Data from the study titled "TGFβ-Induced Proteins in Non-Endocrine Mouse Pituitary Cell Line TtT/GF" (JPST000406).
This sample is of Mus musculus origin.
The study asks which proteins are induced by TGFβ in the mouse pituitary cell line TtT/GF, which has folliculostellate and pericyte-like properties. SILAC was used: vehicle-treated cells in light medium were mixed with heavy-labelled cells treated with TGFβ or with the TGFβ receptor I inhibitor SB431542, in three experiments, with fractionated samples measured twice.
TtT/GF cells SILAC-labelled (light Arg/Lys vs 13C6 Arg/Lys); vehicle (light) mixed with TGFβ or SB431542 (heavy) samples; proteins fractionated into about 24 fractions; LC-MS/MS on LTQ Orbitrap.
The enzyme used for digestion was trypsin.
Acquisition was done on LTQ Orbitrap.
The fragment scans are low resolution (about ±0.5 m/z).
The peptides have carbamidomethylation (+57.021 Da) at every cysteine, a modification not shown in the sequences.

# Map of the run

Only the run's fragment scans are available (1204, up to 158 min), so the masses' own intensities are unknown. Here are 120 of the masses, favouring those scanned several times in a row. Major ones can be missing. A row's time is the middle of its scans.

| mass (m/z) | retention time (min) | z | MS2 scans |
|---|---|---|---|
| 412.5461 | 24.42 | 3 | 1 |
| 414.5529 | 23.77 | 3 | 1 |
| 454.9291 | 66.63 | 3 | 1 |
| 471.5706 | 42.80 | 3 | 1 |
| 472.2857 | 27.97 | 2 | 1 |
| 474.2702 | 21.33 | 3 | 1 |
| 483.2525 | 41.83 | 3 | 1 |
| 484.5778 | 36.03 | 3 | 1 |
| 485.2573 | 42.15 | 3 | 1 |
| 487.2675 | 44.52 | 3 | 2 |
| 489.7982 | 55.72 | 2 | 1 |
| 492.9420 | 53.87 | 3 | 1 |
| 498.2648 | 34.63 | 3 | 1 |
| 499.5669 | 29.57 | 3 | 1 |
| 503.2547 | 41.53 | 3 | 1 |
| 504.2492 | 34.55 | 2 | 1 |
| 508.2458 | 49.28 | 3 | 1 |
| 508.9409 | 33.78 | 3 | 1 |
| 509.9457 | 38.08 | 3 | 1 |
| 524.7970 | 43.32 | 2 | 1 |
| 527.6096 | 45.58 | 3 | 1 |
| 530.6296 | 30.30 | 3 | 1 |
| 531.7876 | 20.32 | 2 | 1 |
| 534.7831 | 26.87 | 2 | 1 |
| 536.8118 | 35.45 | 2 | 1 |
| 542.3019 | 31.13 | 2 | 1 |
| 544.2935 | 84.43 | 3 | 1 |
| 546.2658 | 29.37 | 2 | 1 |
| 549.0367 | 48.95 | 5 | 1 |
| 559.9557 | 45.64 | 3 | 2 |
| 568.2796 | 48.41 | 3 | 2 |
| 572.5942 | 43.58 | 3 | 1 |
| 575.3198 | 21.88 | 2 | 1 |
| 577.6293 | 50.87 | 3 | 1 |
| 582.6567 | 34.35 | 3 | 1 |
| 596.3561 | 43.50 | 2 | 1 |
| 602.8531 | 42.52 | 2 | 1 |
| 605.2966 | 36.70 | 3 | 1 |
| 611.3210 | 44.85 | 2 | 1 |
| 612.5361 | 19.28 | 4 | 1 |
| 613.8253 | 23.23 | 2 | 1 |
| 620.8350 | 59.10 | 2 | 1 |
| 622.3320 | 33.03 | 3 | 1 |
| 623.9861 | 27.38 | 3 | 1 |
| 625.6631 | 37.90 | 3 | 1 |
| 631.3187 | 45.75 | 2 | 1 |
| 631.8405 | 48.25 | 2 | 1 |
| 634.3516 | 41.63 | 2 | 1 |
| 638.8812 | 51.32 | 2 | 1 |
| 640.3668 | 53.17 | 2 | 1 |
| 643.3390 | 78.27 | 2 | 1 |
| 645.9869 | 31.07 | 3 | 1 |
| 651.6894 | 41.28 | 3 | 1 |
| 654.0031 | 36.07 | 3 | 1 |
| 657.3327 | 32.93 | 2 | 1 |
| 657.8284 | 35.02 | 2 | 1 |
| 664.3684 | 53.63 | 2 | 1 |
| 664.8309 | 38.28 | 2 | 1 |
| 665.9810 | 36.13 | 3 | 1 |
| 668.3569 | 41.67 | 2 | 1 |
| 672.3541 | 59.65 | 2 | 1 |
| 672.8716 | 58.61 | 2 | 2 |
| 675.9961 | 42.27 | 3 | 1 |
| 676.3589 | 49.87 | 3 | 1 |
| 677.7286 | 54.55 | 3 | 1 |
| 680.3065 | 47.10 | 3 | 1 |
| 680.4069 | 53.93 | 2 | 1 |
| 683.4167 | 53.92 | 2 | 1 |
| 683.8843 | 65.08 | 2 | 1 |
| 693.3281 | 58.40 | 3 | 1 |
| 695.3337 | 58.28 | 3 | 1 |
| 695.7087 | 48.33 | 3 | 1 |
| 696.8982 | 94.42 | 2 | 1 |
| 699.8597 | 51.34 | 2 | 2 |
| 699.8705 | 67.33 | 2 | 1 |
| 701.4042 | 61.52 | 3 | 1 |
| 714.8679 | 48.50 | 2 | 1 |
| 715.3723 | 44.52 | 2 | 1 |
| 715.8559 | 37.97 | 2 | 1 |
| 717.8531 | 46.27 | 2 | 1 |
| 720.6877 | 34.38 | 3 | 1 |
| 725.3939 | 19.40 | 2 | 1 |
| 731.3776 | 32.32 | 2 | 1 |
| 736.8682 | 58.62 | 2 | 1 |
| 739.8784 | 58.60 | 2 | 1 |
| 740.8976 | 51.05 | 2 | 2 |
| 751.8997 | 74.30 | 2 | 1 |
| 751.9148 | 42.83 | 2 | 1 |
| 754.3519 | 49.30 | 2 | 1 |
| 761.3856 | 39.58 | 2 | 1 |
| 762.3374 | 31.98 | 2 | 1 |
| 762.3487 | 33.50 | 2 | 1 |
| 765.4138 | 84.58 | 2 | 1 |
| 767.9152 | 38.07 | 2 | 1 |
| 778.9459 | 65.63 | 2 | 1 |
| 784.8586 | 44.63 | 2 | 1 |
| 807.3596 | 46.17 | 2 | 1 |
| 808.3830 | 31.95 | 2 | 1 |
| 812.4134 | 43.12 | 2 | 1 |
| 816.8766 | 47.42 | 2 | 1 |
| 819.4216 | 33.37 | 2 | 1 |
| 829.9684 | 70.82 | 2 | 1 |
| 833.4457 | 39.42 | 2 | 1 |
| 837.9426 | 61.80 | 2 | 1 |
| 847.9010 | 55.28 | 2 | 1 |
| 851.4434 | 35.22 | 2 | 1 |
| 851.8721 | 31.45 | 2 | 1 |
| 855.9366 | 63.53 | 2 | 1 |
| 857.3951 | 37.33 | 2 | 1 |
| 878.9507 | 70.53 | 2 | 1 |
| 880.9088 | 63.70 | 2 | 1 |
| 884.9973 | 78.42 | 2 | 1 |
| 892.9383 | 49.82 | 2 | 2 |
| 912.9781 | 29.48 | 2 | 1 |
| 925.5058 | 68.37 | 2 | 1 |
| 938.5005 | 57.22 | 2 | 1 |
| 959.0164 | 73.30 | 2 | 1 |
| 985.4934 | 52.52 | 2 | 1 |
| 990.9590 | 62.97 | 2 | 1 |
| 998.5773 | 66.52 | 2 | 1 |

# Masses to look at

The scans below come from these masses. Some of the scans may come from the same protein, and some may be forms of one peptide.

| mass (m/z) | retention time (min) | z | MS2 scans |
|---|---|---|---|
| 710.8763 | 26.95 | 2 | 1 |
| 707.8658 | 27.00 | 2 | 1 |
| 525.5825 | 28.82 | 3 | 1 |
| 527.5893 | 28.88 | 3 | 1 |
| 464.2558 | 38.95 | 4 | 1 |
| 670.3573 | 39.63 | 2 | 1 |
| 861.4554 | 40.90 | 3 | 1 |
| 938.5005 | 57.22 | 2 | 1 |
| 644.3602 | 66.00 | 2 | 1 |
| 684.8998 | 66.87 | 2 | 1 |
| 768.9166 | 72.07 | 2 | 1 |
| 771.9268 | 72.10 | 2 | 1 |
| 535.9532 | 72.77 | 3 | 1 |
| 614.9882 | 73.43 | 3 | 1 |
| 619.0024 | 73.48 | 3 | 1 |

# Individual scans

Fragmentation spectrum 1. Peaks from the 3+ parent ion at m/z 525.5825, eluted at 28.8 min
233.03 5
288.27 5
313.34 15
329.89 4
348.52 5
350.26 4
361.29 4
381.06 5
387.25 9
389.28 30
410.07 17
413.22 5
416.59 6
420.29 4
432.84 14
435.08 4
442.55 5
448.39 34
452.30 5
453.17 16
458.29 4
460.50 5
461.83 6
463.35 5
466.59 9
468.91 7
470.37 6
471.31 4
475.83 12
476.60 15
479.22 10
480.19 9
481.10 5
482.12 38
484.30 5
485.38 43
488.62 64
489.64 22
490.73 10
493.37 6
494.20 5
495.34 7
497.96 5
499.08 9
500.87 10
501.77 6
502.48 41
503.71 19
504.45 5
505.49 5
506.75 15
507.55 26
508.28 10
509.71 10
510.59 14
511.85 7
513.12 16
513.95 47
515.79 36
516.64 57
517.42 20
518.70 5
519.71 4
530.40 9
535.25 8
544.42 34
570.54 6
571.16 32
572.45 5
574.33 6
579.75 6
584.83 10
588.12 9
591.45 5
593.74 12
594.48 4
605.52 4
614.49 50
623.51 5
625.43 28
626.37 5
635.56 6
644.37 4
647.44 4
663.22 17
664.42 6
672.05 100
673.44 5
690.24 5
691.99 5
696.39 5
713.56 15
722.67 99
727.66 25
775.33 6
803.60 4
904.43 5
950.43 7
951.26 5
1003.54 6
Ions assigned: 288.27 y2 +IR, 389.28 y3 +T, 488.62 y4 +V, 625.43 y5 +H, 313.34 y5^2, 696.39 y6 +A, 1003.54 y9 +GSY, 502.48 y9^2, 571.16 y10^2 +H, 614.49 y11^2 +S, 410.07 y11^3, 672.05 y12^2 +D, 448.39 y12^3, 722.67 y13^2 +T, 482.12 y13^3, 233.03 b2 +MT, 435.08 b4 +DS, 950.43 b9, 475.83 b9^2, 544.42 b10^2 +H, 593.74 b11^2 +V, 470.37 y4-18, 713.56 y13-18^2, 535.25 b10-18^2, 584.83 b11-18^2, 489.64 y4 isotope, 626.37 y5 isotope, 951.26 b9 isotope
Likeliest peptide: MTDSHGSYAHVTIR (confidence 99%)

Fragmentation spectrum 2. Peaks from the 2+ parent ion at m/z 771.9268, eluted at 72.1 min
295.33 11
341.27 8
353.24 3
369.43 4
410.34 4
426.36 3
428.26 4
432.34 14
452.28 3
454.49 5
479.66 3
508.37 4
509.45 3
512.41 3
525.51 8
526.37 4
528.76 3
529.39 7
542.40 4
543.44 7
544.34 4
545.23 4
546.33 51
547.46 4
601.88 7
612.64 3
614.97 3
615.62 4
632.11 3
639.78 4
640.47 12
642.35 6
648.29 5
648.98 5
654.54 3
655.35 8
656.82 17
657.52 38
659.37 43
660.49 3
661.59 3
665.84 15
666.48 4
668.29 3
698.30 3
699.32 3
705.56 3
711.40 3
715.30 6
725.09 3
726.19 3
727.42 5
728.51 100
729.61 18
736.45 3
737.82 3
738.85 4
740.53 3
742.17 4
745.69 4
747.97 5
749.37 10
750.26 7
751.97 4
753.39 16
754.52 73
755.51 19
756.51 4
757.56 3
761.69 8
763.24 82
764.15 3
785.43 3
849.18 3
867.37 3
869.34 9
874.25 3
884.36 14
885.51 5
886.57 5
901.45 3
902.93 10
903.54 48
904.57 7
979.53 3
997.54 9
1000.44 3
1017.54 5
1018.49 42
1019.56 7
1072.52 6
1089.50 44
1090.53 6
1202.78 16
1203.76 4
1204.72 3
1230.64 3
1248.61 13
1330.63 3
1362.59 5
Ions assigned: 295.33 y2 +NR[Label:13C(6)], 432.34 y3 +H, 546.33 y4 +N, 659.37 y5 +L, 903.54 y7 +ML, 1018.49 y8 +D, 1089.50 y9 +A, 1202.78 y10 +L, 665.84 y11^2 +Q, 341.27 b3 +LVQ, 454.49 b4 +L, 525.51 b5 +A, 640.47 b6 +D, 884.36 b8 +ML, 997.54 b9 +L, 1248.61 b11 +NH, 529.39 y4-17, 642.35 y5-17, 656.82 y11-18^2, 508.37 b5-17, 753.39 b7-18, 979.53 b9-18, 1230.64 b11-18, 426.36 a4, 763.24 parent-18^2, 547.46 y4 isotope, 660.49 y5 isotope, 904.57 y7 isotope, 1019.56 y8 isotope, 1090.53 y9 isotope, 1203.76 y10 isotope
Likeliest peptide: LVQLADMLLNHNR[Label:13C(6)] (confidence 99%)

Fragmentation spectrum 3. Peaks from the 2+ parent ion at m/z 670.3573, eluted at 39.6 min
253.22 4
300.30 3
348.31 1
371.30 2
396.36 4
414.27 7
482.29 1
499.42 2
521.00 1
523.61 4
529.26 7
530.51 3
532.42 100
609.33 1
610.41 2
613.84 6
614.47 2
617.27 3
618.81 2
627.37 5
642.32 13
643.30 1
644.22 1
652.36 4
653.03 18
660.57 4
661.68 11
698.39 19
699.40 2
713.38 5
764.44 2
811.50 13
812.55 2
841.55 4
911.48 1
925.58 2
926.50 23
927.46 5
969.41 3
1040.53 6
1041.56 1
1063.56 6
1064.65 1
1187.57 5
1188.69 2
Ions assigned: 300.30 y2 +FK[Label:13C(6)], 371.30 y3 +A, 499.42 y4 +Q, 627.37 y5 +Q, 698.39 y6 +A, 811.50 y7 +I, 926.50 y8 +D, 1063.56 y9 +H, 532.42 y9^2, 613.84 y10^2 +Y, 414.27 b3 +LYH, 529.26 b4 +D, 642.32 b5 +I, 713.38 b6 +A, 841.55 b7 +Q, 969.41 b8 +Q, 1040.53 b9 +A, 1187.57 b10 +F, 661.68 parent-18^2, 643.30 b5 isotope, 699.40 y6 isotope, 812.55 y7 isotope, 927.46 y8 isotope, 1041.56 b9 isotope, 1064.65 y9 isotope, 1188.69 b10 isotope
Likeliest peptide: LYHDIAQQAFK[Label:13C(6)] (confidence 99%)

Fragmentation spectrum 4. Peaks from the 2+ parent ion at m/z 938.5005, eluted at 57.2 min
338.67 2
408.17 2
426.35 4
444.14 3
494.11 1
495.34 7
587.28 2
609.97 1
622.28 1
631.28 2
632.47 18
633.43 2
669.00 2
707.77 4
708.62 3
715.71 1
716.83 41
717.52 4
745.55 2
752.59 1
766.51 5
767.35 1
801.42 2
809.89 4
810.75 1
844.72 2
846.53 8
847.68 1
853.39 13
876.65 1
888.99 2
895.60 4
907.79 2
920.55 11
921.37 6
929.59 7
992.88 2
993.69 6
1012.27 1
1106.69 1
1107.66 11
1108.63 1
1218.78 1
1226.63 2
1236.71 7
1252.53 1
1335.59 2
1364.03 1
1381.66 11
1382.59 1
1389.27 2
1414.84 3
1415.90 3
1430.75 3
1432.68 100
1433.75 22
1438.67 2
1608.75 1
Ions assigned: 495.34 y5, 632.47 y6 +H, 745.55 y7 +I, 846.53 y8 +T, 993.69 y9 +F, 1107.66 y10 +N, 1236.71 y11 +E, 1335.59 y12 +V, 1432.68 y13 +P, 716.83 y13^2, 766.51 y14^2 +V, 809.89 y15^2 +S, 853.39 y16^2 +S, 444.14 b5, 1381.66 b13, 1438.67 b14 +G, 1414.84 y13-18, 1415.90 y13-17, 844.72 y16-18^2, 426.35 b5-18, 929.59 parent-18^2, 633.43 y6 isotope, 847.68 y8 isotope, 1108.63 y10 isotope, 1382.59 b13 isotope, 1433.75 y13 isotope
Likeliest peptide: VASSVPVENFTIHGGLSR[Label:13C(6)] (confidence 99%)

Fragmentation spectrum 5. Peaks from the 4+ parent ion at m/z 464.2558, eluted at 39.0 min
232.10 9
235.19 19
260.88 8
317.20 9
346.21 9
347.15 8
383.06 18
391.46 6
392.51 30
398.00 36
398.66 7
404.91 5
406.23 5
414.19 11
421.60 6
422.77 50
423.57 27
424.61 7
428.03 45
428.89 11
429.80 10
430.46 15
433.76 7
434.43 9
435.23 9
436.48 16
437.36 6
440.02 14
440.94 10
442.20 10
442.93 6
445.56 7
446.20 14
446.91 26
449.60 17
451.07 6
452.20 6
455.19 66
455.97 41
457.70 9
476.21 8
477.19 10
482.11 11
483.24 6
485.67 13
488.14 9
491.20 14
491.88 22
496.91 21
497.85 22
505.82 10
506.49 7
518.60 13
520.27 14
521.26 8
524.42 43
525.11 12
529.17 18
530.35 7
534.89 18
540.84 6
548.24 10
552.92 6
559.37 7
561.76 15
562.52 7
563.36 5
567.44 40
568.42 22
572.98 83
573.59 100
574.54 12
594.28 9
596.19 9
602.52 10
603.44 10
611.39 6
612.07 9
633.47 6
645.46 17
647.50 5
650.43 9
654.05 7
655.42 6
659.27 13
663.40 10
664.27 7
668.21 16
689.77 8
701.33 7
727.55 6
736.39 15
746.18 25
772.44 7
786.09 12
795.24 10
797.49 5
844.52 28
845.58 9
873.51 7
Ions assigned: 520.27 y4, 633.47 y5 +L, 844.52 y7 +PN, 422.77 y7^2, 398.00 y10^3 +K[Label:13C(6)]NV, 654.05 y11^2 +D, 689.77 y12^2 +A, 746.18 y13^2 +L, 572.98 y15^3 +PE, 235.19 b2 +HP, 477.19 b4 +EL, 548.24 b5 +A, 663.40 b6 +D, 797.49 b7 +K[Label:13C(6)], 505.82 b9^2 +NV, 611.39 b11^2 +PN, 668.21 b12^2 +L, 736.39 b13^2 +H, 786.09 b14^2 +V, 524.42 b14^3, 346.21 b3-18, 845.58 y7 isotope
Likeliest peptide: HPELADK[Label:13C(6)]NVPNLHVMK[Label:13C(6)] (confidence 99%)

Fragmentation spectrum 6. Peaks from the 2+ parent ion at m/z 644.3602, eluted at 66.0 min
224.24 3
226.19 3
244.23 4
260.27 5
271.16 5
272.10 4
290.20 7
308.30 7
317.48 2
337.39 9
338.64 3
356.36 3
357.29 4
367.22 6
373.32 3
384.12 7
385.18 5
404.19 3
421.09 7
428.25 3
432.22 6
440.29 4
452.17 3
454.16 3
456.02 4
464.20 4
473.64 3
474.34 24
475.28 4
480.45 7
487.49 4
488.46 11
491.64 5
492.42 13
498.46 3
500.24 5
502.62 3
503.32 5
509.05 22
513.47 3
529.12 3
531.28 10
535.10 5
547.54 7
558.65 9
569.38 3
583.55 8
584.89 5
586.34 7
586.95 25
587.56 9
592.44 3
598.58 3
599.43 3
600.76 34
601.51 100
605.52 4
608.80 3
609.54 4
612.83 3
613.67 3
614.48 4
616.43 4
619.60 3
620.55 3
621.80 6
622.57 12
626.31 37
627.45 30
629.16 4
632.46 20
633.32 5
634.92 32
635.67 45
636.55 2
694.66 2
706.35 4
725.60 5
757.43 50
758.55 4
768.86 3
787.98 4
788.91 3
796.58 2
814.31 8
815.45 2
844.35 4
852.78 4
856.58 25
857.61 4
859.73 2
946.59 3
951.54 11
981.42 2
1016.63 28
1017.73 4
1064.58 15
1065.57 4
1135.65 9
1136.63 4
Ions assigned: 224.24 y2 +AK[Label:13C(6)], 337.39 y3 +L, 474.34 y4 +H, 587.56 y5 +L, 757.43 y7 +LG, 856.58 y8 +V, 1016.63 y9 +C, 509.05 y9^2, 558.65 y10^2 +V, 586.95 y11^2 +G, 432.22 b4, 531.28 b5 +V, 951.54 b9, 1064.58 b10 +L, 1135.65 b11 +A, 569.38 y5-18, 626.31 b6-18, 244.23 a3, 404.19 a4, 503.32 a5, 635.67 parent-18^2, 475.28 y4 isotope, 758.55 y7 isotope, 857.61 y8 isotope, 1017.73 y9 isotope, 1065.57 b10 isotope, 1136.63 b11 isotope
Likeliest peptide: DGVCVLGLHLAK[Label:13C(6)] (confidence 99%)

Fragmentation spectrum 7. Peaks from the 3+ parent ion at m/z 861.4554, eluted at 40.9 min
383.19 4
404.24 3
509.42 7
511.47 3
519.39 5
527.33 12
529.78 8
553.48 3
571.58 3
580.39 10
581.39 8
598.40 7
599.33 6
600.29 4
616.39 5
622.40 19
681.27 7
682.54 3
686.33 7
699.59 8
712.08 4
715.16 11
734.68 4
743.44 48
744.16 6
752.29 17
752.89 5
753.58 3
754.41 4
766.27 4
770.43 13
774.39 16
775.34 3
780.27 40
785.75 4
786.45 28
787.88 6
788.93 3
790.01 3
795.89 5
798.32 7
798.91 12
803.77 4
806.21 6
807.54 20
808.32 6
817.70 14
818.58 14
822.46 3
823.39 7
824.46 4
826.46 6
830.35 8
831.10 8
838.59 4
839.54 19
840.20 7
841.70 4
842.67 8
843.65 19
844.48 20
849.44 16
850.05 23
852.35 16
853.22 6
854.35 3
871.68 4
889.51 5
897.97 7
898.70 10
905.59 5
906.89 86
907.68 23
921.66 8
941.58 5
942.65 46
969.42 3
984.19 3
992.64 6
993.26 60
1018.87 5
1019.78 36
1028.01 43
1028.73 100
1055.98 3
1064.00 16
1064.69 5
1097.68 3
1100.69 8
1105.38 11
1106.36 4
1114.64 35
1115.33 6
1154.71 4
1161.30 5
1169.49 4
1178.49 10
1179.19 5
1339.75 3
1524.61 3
Ions assigned: 383.19 y3 +TEK[Label:13C(6)], 529.78 y10^2, 622.40 y12^2 +AN, 715.16 y14^2 +GQ, 743.44 y15^2 +G, 906.89 y18^2 +AQQ, 942.65 y19^2 +A, 993.26 y20^2 +T, 1028.73 y21^2 +A, 1064.00 y22^2 +A, 1114.64 y23^2 +T, 1178.49 y24^2 +Q, 786.45 y24^3, 527.33 b5, 598.40 b6 +A, 699.59 b7 +T, 770.43 b8 +A, 969.42 b10 +AQ, 1097.68 b11 +Q, 1339.75 b14 +GGQ, 1100.69 b23^2, 1019.78 y21-18^2, 580.39 b6-18, 752.29 b8-18, 798.91 y16-17^2 or y16-18^2, 807.54 y16^2 or y8-17
Likeliest peptide: LLQTAATAAQQGGQANHPTAAVVTEK[Label:13C(6)] (confidence 99%)

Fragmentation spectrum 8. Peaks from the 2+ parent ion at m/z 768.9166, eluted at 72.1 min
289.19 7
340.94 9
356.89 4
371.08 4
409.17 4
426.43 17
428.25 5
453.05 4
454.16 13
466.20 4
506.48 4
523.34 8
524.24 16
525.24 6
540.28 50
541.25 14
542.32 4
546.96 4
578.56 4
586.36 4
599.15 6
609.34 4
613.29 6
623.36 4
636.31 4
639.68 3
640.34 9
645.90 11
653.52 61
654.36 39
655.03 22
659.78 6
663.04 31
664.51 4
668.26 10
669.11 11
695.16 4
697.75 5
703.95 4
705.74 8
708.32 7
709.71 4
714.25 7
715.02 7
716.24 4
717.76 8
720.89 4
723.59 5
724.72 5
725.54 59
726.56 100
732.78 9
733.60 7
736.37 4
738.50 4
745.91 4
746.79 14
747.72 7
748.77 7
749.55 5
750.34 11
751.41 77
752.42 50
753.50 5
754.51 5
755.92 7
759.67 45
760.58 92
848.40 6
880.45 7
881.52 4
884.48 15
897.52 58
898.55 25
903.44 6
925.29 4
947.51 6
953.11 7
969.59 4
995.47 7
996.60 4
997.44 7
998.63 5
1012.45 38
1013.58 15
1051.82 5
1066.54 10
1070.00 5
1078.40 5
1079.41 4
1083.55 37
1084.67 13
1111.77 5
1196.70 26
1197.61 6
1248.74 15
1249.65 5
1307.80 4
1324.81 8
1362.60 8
Against scan 2, this peptide measures about 6.02 Da lighter. Recurring here: that scan's b6, b8 and b11. Moved by the same mass: that scan's y2 to 289.19, y4 to 540.28, y5 to 653.52, y7 to 897.52, y8 to 1012.45.
Ions assigned: 289.19 y2 +NR, 540.28 y4 +NH, 653.52 y5 +L, 897.52 y7 +ML, 1012.45 y8 +D, 1083.55 y9 +A, 1196.70 y10 +L, 663.04 y11^2 +Q, 640.34 b6, 884.48 b8 +ML, 1111.77 b10 +LN, 1248.74 b11 +H, 523.34 y4-17, 636.31 y5-17, 880.45 y7-17, 995.47 y8-17, 1066.54 y9-17, 623.36 b6-17, 969.59 a9, 426.43 a4 or y3, 759.67 parent-18^2, 541.25 y4 isotope, 881.52 y7-17 isotope, 898.55 y7 isotope, 996.60 y8-17 isotope, 1013.58 y8 isotope, 1084.67 y9 isotope, 1197.61 y10 isotope, 1249.65 b11 isotope
Likeliest peptide: LVQLADMLLNHNR (confidence 99%)

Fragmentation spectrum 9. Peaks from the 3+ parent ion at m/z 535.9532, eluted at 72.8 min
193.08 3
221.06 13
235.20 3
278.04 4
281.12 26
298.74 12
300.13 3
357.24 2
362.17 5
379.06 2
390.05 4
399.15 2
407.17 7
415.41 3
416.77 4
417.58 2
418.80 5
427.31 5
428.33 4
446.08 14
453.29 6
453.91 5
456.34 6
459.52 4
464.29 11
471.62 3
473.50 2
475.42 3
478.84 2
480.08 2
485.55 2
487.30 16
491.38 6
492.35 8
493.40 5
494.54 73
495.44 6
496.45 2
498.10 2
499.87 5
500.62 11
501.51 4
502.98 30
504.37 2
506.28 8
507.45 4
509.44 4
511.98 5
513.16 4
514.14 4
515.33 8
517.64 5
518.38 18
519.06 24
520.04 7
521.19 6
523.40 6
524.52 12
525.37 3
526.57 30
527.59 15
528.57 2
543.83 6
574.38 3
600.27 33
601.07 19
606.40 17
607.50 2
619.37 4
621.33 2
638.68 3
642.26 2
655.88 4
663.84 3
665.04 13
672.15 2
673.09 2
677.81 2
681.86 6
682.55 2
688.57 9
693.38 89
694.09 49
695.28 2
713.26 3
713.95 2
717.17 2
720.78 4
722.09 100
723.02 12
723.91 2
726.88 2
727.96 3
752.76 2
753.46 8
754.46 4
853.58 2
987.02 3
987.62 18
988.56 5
Ions assigned: 509.44 y4, 606.40 y5 +P, 753.46 y6 +F, 446.08 y7^2 +H, 987.62 y8 +P, 494.54 y8^2, 600.27 y10^2 +LV, 665.04 y11^2 +E, 693.38 y12^2 +G, 722.09 y13^2 +G, 221.06 b2 +YG, 278.04 b3 +G, 407.17 b4 +E, 619.37 b6 +LV, 853.58 b8 +PH, 500.62 b9^2 +F, 607.50 y5 isotope, 754.46 y6 isotope, 988.56 y8 isotope
Likeliest peptide: YGGELVPHFPAWVK[Label:13C(6)] (confidence 99%)

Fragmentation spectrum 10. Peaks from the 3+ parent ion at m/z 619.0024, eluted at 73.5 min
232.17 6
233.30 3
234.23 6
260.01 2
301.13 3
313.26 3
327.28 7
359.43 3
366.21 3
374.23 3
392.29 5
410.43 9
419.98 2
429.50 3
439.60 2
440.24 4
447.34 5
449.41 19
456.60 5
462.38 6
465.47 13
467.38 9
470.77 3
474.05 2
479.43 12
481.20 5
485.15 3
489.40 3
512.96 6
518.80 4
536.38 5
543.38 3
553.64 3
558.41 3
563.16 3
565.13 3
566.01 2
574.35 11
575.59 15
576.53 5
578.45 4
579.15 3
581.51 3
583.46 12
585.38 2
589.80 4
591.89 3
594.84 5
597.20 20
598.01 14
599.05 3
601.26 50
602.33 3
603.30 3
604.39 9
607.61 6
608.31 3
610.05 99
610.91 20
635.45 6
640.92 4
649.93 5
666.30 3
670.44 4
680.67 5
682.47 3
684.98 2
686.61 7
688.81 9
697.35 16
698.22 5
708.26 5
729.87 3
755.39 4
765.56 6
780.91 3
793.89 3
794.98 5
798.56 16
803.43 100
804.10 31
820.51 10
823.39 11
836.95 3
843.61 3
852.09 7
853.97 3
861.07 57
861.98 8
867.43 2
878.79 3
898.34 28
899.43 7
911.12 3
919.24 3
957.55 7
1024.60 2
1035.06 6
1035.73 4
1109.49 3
Ions assigned: 1035.73 y9, 697.35 y12^2 +INM, 465.47 y12^3, 803.43 y14^2 +PD, 861.07 y15^2 +D, 462.38 b4, 820.51 b7 +INM, 957.55 b8 +H, 479.43 b8^2, 823.39 b14^2
Likeliest peptide: K[Label:13C(6)]DPDINMHPLFFALGK[Label:13C(6)] (confidence 99%)

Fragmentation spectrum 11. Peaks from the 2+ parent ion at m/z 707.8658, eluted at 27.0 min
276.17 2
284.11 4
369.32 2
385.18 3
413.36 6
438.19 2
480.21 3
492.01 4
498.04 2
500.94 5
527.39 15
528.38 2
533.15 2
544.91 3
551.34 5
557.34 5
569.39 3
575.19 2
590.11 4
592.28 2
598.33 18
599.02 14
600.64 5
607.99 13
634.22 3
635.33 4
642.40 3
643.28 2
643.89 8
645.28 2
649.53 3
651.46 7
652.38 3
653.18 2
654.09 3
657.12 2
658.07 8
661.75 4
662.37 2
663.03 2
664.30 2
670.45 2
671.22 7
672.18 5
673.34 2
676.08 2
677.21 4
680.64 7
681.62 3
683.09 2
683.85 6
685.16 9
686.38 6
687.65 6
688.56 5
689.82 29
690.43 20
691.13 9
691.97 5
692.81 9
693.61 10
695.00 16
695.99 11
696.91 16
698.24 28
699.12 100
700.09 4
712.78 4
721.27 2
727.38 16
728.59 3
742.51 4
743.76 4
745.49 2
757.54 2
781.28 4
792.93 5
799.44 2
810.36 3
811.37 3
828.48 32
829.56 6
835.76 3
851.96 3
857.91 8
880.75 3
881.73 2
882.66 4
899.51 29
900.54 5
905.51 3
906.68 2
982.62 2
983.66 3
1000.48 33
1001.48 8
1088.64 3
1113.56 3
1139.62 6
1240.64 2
Ions assigned: 276.17 y2 +TR, 413.36 y3 +H, 527.39 y4 +N, 598.33 y5 +A, 727.38 y6 +E, 828.48 y7 +T, 899.51 y8 +A, 1000.48 y9 +T, 1113.56 y10 +L, 607.99 y11^2 +T, 1139.62 b11, 1240.64 b12 +T, 599.02 y11-18^2, 284.11 b3-18, 569.39 b6-18, 670.45 b7-18, 799.44 b8-18, 699.12 parent-18^2, 528.38 y4 isotope, 829.56 y7 isotope, 900.54 y8 isotope, 1001.48 y9 isotope
Likeliest peptide: LSTLTATEANHTR (confidence 99%)

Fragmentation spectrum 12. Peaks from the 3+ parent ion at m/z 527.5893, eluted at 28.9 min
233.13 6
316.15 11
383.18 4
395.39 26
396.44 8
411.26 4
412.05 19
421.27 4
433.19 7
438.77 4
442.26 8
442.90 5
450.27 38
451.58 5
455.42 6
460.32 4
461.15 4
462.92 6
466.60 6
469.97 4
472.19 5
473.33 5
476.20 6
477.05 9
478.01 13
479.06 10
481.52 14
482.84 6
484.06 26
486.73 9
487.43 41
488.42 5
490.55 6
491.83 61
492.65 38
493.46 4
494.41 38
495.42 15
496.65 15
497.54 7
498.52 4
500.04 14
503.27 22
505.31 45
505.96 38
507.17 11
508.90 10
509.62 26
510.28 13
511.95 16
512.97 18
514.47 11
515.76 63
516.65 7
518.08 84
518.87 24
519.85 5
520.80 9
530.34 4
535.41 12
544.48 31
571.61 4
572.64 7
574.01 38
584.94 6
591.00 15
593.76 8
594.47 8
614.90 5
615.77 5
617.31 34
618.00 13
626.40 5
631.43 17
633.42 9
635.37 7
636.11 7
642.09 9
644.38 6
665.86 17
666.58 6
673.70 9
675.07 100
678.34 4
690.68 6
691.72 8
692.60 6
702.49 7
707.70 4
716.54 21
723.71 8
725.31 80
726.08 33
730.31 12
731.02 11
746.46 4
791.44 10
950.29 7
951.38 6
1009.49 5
Against scan 1, the neutral mass is about 6.02 Da heavier. The peaks in common include that scan's b2 and b10^2. Shifted by that mass: scan 1's y3 to 395.39, y4 to 494.41, y5 to 631.43, y6 to 702.49, y9 to 1009.49.
Ions assigned: 395.39 y3 +TIR[Label:13C(6)], 494.41 y4 +V, 631.43 y5 +H, 702.49 y6 +A, 477.05 y8^2 +SY, 1009.49 y9 +G, 505.31 y9^2, 574.01 y10^2 +H, 617.31 y11^2 +S, 675.07 y12^2 +D, 450.27 y12^3, 725.31 y13^2 +T, 233.13 b2 +MT, 544.48 b10^2, 644.38 b12^2 +VT, 535.41 b10-18^2, 716.54 b7 or y13-18^2, 396.44 y3 isotope, 495.42 y4 isotope
Likeliest peptide: MTDSHGSYAHVTIR[Label:13C(6)] (confidence 99%)

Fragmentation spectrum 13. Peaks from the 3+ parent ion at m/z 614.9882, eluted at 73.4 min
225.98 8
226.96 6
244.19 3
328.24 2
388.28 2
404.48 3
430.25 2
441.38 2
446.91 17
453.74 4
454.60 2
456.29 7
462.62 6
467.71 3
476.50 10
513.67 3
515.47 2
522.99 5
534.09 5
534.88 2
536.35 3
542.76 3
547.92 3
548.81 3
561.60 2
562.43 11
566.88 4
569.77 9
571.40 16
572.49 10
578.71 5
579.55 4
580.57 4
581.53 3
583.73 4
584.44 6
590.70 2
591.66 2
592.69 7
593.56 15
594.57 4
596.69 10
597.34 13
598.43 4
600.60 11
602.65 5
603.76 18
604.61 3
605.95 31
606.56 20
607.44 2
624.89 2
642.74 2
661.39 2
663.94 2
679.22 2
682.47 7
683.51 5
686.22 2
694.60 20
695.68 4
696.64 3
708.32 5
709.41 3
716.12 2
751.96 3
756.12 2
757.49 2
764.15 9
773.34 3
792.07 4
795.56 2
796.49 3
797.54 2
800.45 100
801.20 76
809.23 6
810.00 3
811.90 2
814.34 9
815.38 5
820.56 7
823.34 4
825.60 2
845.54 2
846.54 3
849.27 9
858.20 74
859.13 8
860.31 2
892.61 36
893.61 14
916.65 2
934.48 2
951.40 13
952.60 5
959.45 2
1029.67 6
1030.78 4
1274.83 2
Ions assigned: 682.47 y6, 892.61 y8 +PL, 446.91 y8^2, 1029.67 y9 +H, 515.47 y9^2, 694.60 y12^2 +INM, 751.96 y13^2 +D, 800.45 y14^2 +P, 858.20 y15^2 +D, 244.19 b2 +KD, 456.29 b4 +PD, 814.34 b7 +INM, 951.40 b8 +H, 476.50 b8^2, 764.15 b13^2, 820.56 b14^2 +L, 849.27 b15^2 or y15-18^2, 815.38 b7 isotope, 893.61 y8 isotope, 952.60 b8 isotope, 1030.78 y9 isotope
Likeliest peptide: KDPDINMHPLFFALGK (confidence 99%)

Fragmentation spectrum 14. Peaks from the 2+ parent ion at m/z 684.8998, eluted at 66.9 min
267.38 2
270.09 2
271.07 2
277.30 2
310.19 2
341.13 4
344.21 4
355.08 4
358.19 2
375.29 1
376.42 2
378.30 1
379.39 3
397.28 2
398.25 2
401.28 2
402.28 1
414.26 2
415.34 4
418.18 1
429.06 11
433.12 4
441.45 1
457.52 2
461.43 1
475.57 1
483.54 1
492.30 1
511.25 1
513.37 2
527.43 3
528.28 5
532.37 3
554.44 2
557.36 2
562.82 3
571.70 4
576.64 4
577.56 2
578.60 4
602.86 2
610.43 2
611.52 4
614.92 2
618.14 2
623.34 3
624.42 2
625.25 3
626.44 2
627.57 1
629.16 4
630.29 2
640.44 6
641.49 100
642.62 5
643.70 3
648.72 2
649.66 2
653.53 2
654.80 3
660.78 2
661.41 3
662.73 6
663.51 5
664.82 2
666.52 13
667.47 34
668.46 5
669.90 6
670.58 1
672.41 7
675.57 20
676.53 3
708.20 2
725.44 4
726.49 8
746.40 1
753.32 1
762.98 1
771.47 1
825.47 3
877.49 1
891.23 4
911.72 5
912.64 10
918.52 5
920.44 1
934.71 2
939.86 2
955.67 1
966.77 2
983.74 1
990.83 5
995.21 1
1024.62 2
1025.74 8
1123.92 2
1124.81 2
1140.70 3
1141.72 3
Ions assigned: 379.39 y3 +PEK[Label:13C(6)], 726.49 y6 +PHL, 912.64 y8 +SV, 1025.74 y9 +I, 513.37 y9^2, 1124.81 y10 +V, 344.21 b3 +FPV
Likeliest peptide: FPVISVPHLPEK[Label:13C(6)] (confidence 99%)

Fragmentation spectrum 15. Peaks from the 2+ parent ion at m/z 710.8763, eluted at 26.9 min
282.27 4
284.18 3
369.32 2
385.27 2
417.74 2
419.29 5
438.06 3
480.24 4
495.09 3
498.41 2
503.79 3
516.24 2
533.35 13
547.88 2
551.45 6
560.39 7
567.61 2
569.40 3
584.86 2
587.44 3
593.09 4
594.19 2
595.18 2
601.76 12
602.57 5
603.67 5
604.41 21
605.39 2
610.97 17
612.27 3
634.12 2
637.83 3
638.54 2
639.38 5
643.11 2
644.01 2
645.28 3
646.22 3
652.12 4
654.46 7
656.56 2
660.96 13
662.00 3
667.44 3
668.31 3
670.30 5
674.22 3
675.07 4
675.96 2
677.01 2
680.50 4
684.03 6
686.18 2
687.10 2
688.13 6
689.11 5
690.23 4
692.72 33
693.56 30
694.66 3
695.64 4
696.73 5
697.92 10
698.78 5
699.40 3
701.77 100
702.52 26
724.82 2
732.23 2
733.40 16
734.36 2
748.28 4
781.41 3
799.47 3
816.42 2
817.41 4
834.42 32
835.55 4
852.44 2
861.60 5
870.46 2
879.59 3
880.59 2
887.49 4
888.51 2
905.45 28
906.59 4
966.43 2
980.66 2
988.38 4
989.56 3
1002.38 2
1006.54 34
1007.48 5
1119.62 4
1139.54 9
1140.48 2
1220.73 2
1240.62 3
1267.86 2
Compared with scan 11, the neutral mass is about 6.02 Da heavier. The peaks in common include scan 11's b11 and b12. Shifted by that mass: that scan's y2 to 282.27, y3 to 419.29, y4 to 533.35, y5 to 604.41, y6 to 733.40.
Ions assigned: 282.27 y2 +TR[Label:13C(6)], 419.29 y3 +H, 533.35 y4 +N, 604.41 y5 +A, 733.40 y6 +E, 834.42 y7 +T, 905.45 y8 +A, 1006.54 y9 +T, 503.79 y9^2, 1119.62 y10 +L, 610.97 y11^2 +T, 587.44 b6, 1139.54 b11, 1240.62 b12 +T, 816.42 y7-18, 887.49 y8-18, 601.76 y11-18^2, 284.18 b3-18, 569.40 b6-18, 670.30 b7-18, 799.47 b8-18, 870.46 b9-18, 701.77 parent-18^2, 605.39 y5 isotope, 734.36 y6 isotope, 835.55 y7 isotope, 906.59 y8 isotope, 1007.48 y9 isotope, 1140.48 b11 isotope
Likeliest peptide: LSTLTATEANHTR[Label:13C(6)] (confidence 99%)

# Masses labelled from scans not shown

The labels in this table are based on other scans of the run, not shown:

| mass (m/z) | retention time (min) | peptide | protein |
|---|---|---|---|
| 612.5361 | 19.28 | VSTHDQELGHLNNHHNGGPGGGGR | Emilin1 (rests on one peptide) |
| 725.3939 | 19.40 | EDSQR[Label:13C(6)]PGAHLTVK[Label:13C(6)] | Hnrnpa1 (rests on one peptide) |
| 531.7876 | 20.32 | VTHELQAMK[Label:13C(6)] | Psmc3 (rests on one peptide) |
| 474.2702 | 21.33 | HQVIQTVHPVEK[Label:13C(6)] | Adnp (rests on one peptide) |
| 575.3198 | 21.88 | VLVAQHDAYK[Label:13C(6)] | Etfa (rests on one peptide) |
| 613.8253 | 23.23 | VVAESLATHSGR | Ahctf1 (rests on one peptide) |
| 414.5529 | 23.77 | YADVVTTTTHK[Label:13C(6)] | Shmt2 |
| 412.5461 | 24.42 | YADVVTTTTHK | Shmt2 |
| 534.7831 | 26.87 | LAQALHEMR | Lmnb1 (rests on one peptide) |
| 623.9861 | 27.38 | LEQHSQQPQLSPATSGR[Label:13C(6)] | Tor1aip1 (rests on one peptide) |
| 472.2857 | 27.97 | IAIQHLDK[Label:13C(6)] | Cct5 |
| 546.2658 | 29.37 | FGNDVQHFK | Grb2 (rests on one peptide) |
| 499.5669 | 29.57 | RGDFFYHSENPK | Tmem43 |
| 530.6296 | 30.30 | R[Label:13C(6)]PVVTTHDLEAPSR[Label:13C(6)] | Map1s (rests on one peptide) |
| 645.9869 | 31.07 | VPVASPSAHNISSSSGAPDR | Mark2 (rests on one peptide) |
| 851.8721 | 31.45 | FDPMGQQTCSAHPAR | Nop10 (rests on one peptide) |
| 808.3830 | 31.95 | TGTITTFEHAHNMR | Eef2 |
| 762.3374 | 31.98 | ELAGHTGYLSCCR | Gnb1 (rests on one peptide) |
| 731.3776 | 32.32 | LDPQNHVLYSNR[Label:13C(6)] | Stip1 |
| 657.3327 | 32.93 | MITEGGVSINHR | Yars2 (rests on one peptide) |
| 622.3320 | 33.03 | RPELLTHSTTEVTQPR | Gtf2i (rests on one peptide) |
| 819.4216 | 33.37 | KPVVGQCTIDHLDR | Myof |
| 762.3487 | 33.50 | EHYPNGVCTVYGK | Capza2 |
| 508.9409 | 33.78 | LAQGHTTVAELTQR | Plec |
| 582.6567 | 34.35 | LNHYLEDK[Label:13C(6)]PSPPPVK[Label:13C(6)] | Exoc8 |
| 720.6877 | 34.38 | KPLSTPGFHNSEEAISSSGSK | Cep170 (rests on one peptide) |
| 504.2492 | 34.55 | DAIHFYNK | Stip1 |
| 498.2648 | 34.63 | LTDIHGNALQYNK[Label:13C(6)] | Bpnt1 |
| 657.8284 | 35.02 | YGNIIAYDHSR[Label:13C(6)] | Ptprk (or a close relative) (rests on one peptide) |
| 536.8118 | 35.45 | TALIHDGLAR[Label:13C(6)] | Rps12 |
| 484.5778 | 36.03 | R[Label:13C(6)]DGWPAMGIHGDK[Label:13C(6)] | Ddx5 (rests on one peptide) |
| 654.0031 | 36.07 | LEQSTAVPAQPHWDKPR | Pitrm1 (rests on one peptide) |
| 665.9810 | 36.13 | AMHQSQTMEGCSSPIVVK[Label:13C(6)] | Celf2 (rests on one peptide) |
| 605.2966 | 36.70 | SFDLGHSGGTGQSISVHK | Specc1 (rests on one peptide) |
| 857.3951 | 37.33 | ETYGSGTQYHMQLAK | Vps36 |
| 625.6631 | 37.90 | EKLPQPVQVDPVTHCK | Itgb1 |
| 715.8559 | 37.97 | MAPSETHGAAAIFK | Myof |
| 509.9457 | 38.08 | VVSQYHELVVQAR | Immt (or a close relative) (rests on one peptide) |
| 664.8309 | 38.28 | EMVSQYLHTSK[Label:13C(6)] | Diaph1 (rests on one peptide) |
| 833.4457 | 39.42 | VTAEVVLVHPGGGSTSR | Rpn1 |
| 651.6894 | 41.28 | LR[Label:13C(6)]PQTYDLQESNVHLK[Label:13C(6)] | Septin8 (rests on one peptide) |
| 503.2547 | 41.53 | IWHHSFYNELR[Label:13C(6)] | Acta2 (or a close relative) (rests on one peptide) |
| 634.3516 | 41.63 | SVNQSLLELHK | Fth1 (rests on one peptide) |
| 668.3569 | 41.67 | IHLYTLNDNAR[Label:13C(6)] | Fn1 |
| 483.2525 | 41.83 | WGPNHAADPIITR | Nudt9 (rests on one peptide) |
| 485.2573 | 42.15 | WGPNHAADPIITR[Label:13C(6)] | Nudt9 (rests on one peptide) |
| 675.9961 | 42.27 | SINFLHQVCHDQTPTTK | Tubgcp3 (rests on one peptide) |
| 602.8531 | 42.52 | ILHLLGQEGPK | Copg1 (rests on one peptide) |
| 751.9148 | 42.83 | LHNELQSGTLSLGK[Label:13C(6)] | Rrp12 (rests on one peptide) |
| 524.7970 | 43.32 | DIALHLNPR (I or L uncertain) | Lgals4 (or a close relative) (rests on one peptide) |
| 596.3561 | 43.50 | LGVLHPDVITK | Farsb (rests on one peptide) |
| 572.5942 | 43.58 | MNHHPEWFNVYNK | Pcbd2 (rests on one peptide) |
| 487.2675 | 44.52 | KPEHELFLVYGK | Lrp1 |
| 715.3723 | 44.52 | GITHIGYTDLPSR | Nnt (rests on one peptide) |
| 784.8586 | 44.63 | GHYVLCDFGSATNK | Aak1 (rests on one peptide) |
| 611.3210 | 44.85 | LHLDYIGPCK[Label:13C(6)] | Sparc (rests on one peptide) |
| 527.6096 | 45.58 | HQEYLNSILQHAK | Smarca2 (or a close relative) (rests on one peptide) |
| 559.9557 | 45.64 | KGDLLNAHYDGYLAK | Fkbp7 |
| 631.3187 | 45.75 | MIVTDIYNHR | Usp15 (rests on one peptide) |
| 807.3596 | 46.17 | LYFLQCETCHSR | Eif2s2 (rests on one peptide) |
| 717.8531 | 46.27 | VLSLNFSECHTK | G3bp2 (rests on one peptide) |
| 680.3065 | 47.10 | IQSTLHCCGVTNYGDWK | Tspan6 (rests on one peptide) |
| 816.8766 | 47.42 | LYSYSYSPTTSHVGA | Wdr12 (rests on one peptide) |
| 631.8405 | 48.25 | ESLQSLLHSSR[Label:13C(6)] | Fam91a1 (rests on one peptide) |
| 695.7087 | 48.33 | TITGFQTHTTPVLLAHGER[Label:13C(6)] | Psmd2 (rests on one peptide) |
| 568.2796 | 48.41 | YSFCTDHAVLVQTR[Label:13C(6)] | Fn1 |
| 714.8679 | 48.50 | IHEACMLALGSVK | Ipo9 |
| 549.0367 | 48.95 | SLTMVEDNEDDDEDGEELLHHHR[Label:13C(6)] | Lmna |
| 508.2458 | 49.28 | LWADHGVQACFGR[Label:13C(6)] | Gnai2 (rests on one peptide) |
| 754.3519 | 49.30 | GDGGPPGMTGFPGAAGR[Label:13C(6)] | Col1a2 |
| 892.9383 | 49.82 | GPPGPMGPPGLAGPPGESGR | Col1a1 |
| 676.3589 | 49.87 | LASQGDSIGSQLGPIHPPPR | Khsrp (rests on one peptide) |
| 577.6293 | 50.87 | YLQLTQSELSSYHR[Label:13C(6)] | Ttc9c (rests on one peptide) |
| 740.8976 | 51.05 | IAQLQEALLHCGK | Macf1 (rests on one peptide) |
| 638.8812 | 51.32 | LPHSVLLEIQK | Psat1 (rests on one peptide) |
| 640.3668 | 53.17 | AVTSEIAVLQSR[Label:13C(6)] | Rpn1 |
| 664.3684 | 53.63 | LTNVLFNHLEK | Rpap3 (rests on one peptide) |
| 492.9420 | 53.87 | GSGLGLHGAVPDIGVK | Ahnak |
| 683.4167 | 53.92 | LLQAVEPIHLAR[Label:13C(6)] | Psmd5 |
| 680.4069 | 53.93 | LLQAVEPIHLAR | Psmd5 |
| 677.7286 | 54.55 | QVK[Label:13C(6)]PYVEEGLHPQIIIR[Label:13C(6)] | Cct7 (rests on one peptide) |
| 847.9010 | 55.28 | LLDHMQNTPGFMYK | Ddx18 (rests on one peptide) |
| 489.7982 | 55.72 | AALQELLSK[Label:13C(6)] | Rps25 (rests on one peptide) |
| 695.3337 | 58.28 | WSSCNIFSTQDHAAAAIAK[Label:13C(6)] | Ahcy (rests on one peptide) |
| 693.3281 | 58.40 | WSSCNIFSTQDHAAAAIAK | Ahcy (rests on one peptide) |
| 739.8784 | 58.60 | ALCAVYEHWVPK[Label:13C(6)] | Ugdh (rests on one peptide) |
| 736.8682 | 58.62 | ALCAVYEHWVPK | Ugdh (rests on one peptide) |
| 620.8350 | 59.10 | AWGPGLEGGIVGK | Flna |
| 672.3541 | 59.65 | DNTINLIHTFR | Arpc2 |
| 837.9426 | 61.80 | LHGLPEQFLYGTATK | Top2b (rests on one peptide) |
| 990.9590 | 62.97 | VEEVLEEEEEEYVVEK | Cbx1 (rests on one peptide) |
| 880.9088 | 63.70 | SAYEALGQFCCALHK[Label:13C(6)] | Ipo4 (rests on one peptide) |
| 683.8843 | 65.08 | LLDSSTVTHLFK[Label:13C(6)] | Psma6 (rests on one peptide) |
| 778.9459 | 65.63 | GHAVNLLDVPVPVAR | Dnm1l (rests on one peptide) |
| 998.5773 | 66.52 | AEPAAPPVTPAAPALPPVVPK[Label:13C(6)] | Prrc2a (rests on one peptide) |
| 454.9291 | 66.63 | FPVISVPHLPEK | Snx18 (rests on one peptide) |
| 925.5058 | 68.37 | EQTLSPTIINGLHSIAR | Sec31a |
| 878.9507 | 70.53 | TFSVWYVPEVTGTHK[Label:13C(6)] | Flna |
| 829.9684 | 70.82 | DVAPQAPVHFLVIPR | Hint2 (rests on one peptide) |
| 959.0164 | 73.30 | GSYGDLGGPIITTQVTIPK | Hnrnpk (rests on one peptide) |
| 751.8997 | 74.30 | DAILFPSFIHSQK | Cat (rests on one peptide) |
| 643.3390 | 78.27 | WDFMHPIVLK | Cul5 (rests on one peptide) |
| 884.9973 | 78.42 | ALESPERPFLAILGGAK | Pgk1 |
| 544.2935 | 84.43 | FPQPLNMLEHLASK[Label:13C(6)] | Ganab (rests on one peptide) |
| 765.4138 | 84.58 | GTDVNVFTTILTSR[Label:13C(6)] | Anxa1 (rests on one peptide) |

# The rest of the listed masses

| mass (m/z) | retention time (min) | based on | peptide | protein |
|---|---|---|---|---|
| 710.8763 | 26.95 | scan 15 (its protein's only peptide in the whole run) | LSTLTATEANHTR[Label:13C(6)] | Nop14 (rests on one peptide) |
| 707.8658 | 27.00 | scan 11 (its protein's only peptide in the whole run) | LSTLTATEANHTR | Nop14 (rests on one peptide) |
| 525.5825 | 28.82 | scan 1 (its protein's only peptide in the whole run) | MTDSHGSYAHVTIR | Vwa8 (rests on one peptide) |
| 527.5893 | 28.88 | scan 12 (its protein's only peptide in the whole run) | MTDSHGSYAHVTIR[Label:13C(6)] | Vwa8 (rests on one peptide) |
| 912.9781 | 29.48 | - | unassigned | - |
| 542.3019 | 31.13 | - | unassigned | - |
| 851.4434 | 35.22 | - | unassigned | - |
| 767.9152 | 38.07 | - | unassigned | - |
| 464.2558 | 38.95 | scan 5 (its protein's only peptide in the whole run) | HPELADK[Label:13C(6)]NVPNLHVMK[Label:13C(6)] | Rps10 (rests on one peptide) |
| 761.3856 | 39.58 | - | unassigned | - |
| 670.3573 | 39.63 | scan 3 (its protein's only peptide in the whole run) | LYHDIAQQAFK[Label:13C(6)] | Eif3a (rests on one peptide) |
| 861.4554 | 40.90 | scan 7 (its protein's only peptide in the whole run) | LLQTAATAAQQGGQANHPTAAVVTEK[Label:13C(6)] | Stat3 (rests on one peptide) |
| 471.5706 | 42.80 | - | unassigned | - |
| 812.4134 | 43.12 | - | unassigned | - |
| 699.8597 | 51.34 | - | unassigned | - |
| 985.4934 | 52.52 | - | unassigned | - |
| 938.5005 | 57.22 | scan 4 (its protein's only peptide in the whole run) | VASSVPVENFTIHGGLSR[Label:13C(6)] | Ogdh (rests on one peptide) |
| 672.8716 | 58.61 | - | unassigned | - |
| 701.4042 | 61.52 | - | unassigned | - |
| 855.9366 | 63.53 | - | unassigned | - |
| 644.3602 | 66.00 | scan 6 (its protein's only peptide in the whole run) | DGVCVLGLHLAK[Label:13C(6)] | Nup188 (rests on one peptide) |
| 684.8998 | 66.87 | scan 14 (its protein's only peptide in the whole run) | FPVISVPHLPEK[Label:13C(6)] | Snx18 (rests on one peptide) |
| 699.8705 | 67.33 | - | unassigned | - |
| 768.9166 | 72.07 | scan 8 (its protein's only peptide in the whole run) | LVQLADMLLNHNR | Mybbp1a (rests on one peptide) |
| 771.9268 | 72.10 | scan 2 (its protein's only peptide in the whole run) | LVQLADMLLNHNR[Label:13C(6)] | Mybbp1a (rests on one peptide) |
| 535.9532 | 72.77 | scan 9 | YGGELVPHFPAWVK[Label:13C(6)] | Flnb |
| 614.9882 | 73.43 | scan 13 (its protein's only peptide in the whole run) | KDPDINMHPLFFALGK | Fads1 (rests on one peptide) |
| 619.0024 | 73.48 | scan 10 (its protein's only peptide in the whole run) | K[Label:13C(6)]DPDINMHPLFFALGK[Label:13C(6)] | Fads1 (rests on one peptide) |
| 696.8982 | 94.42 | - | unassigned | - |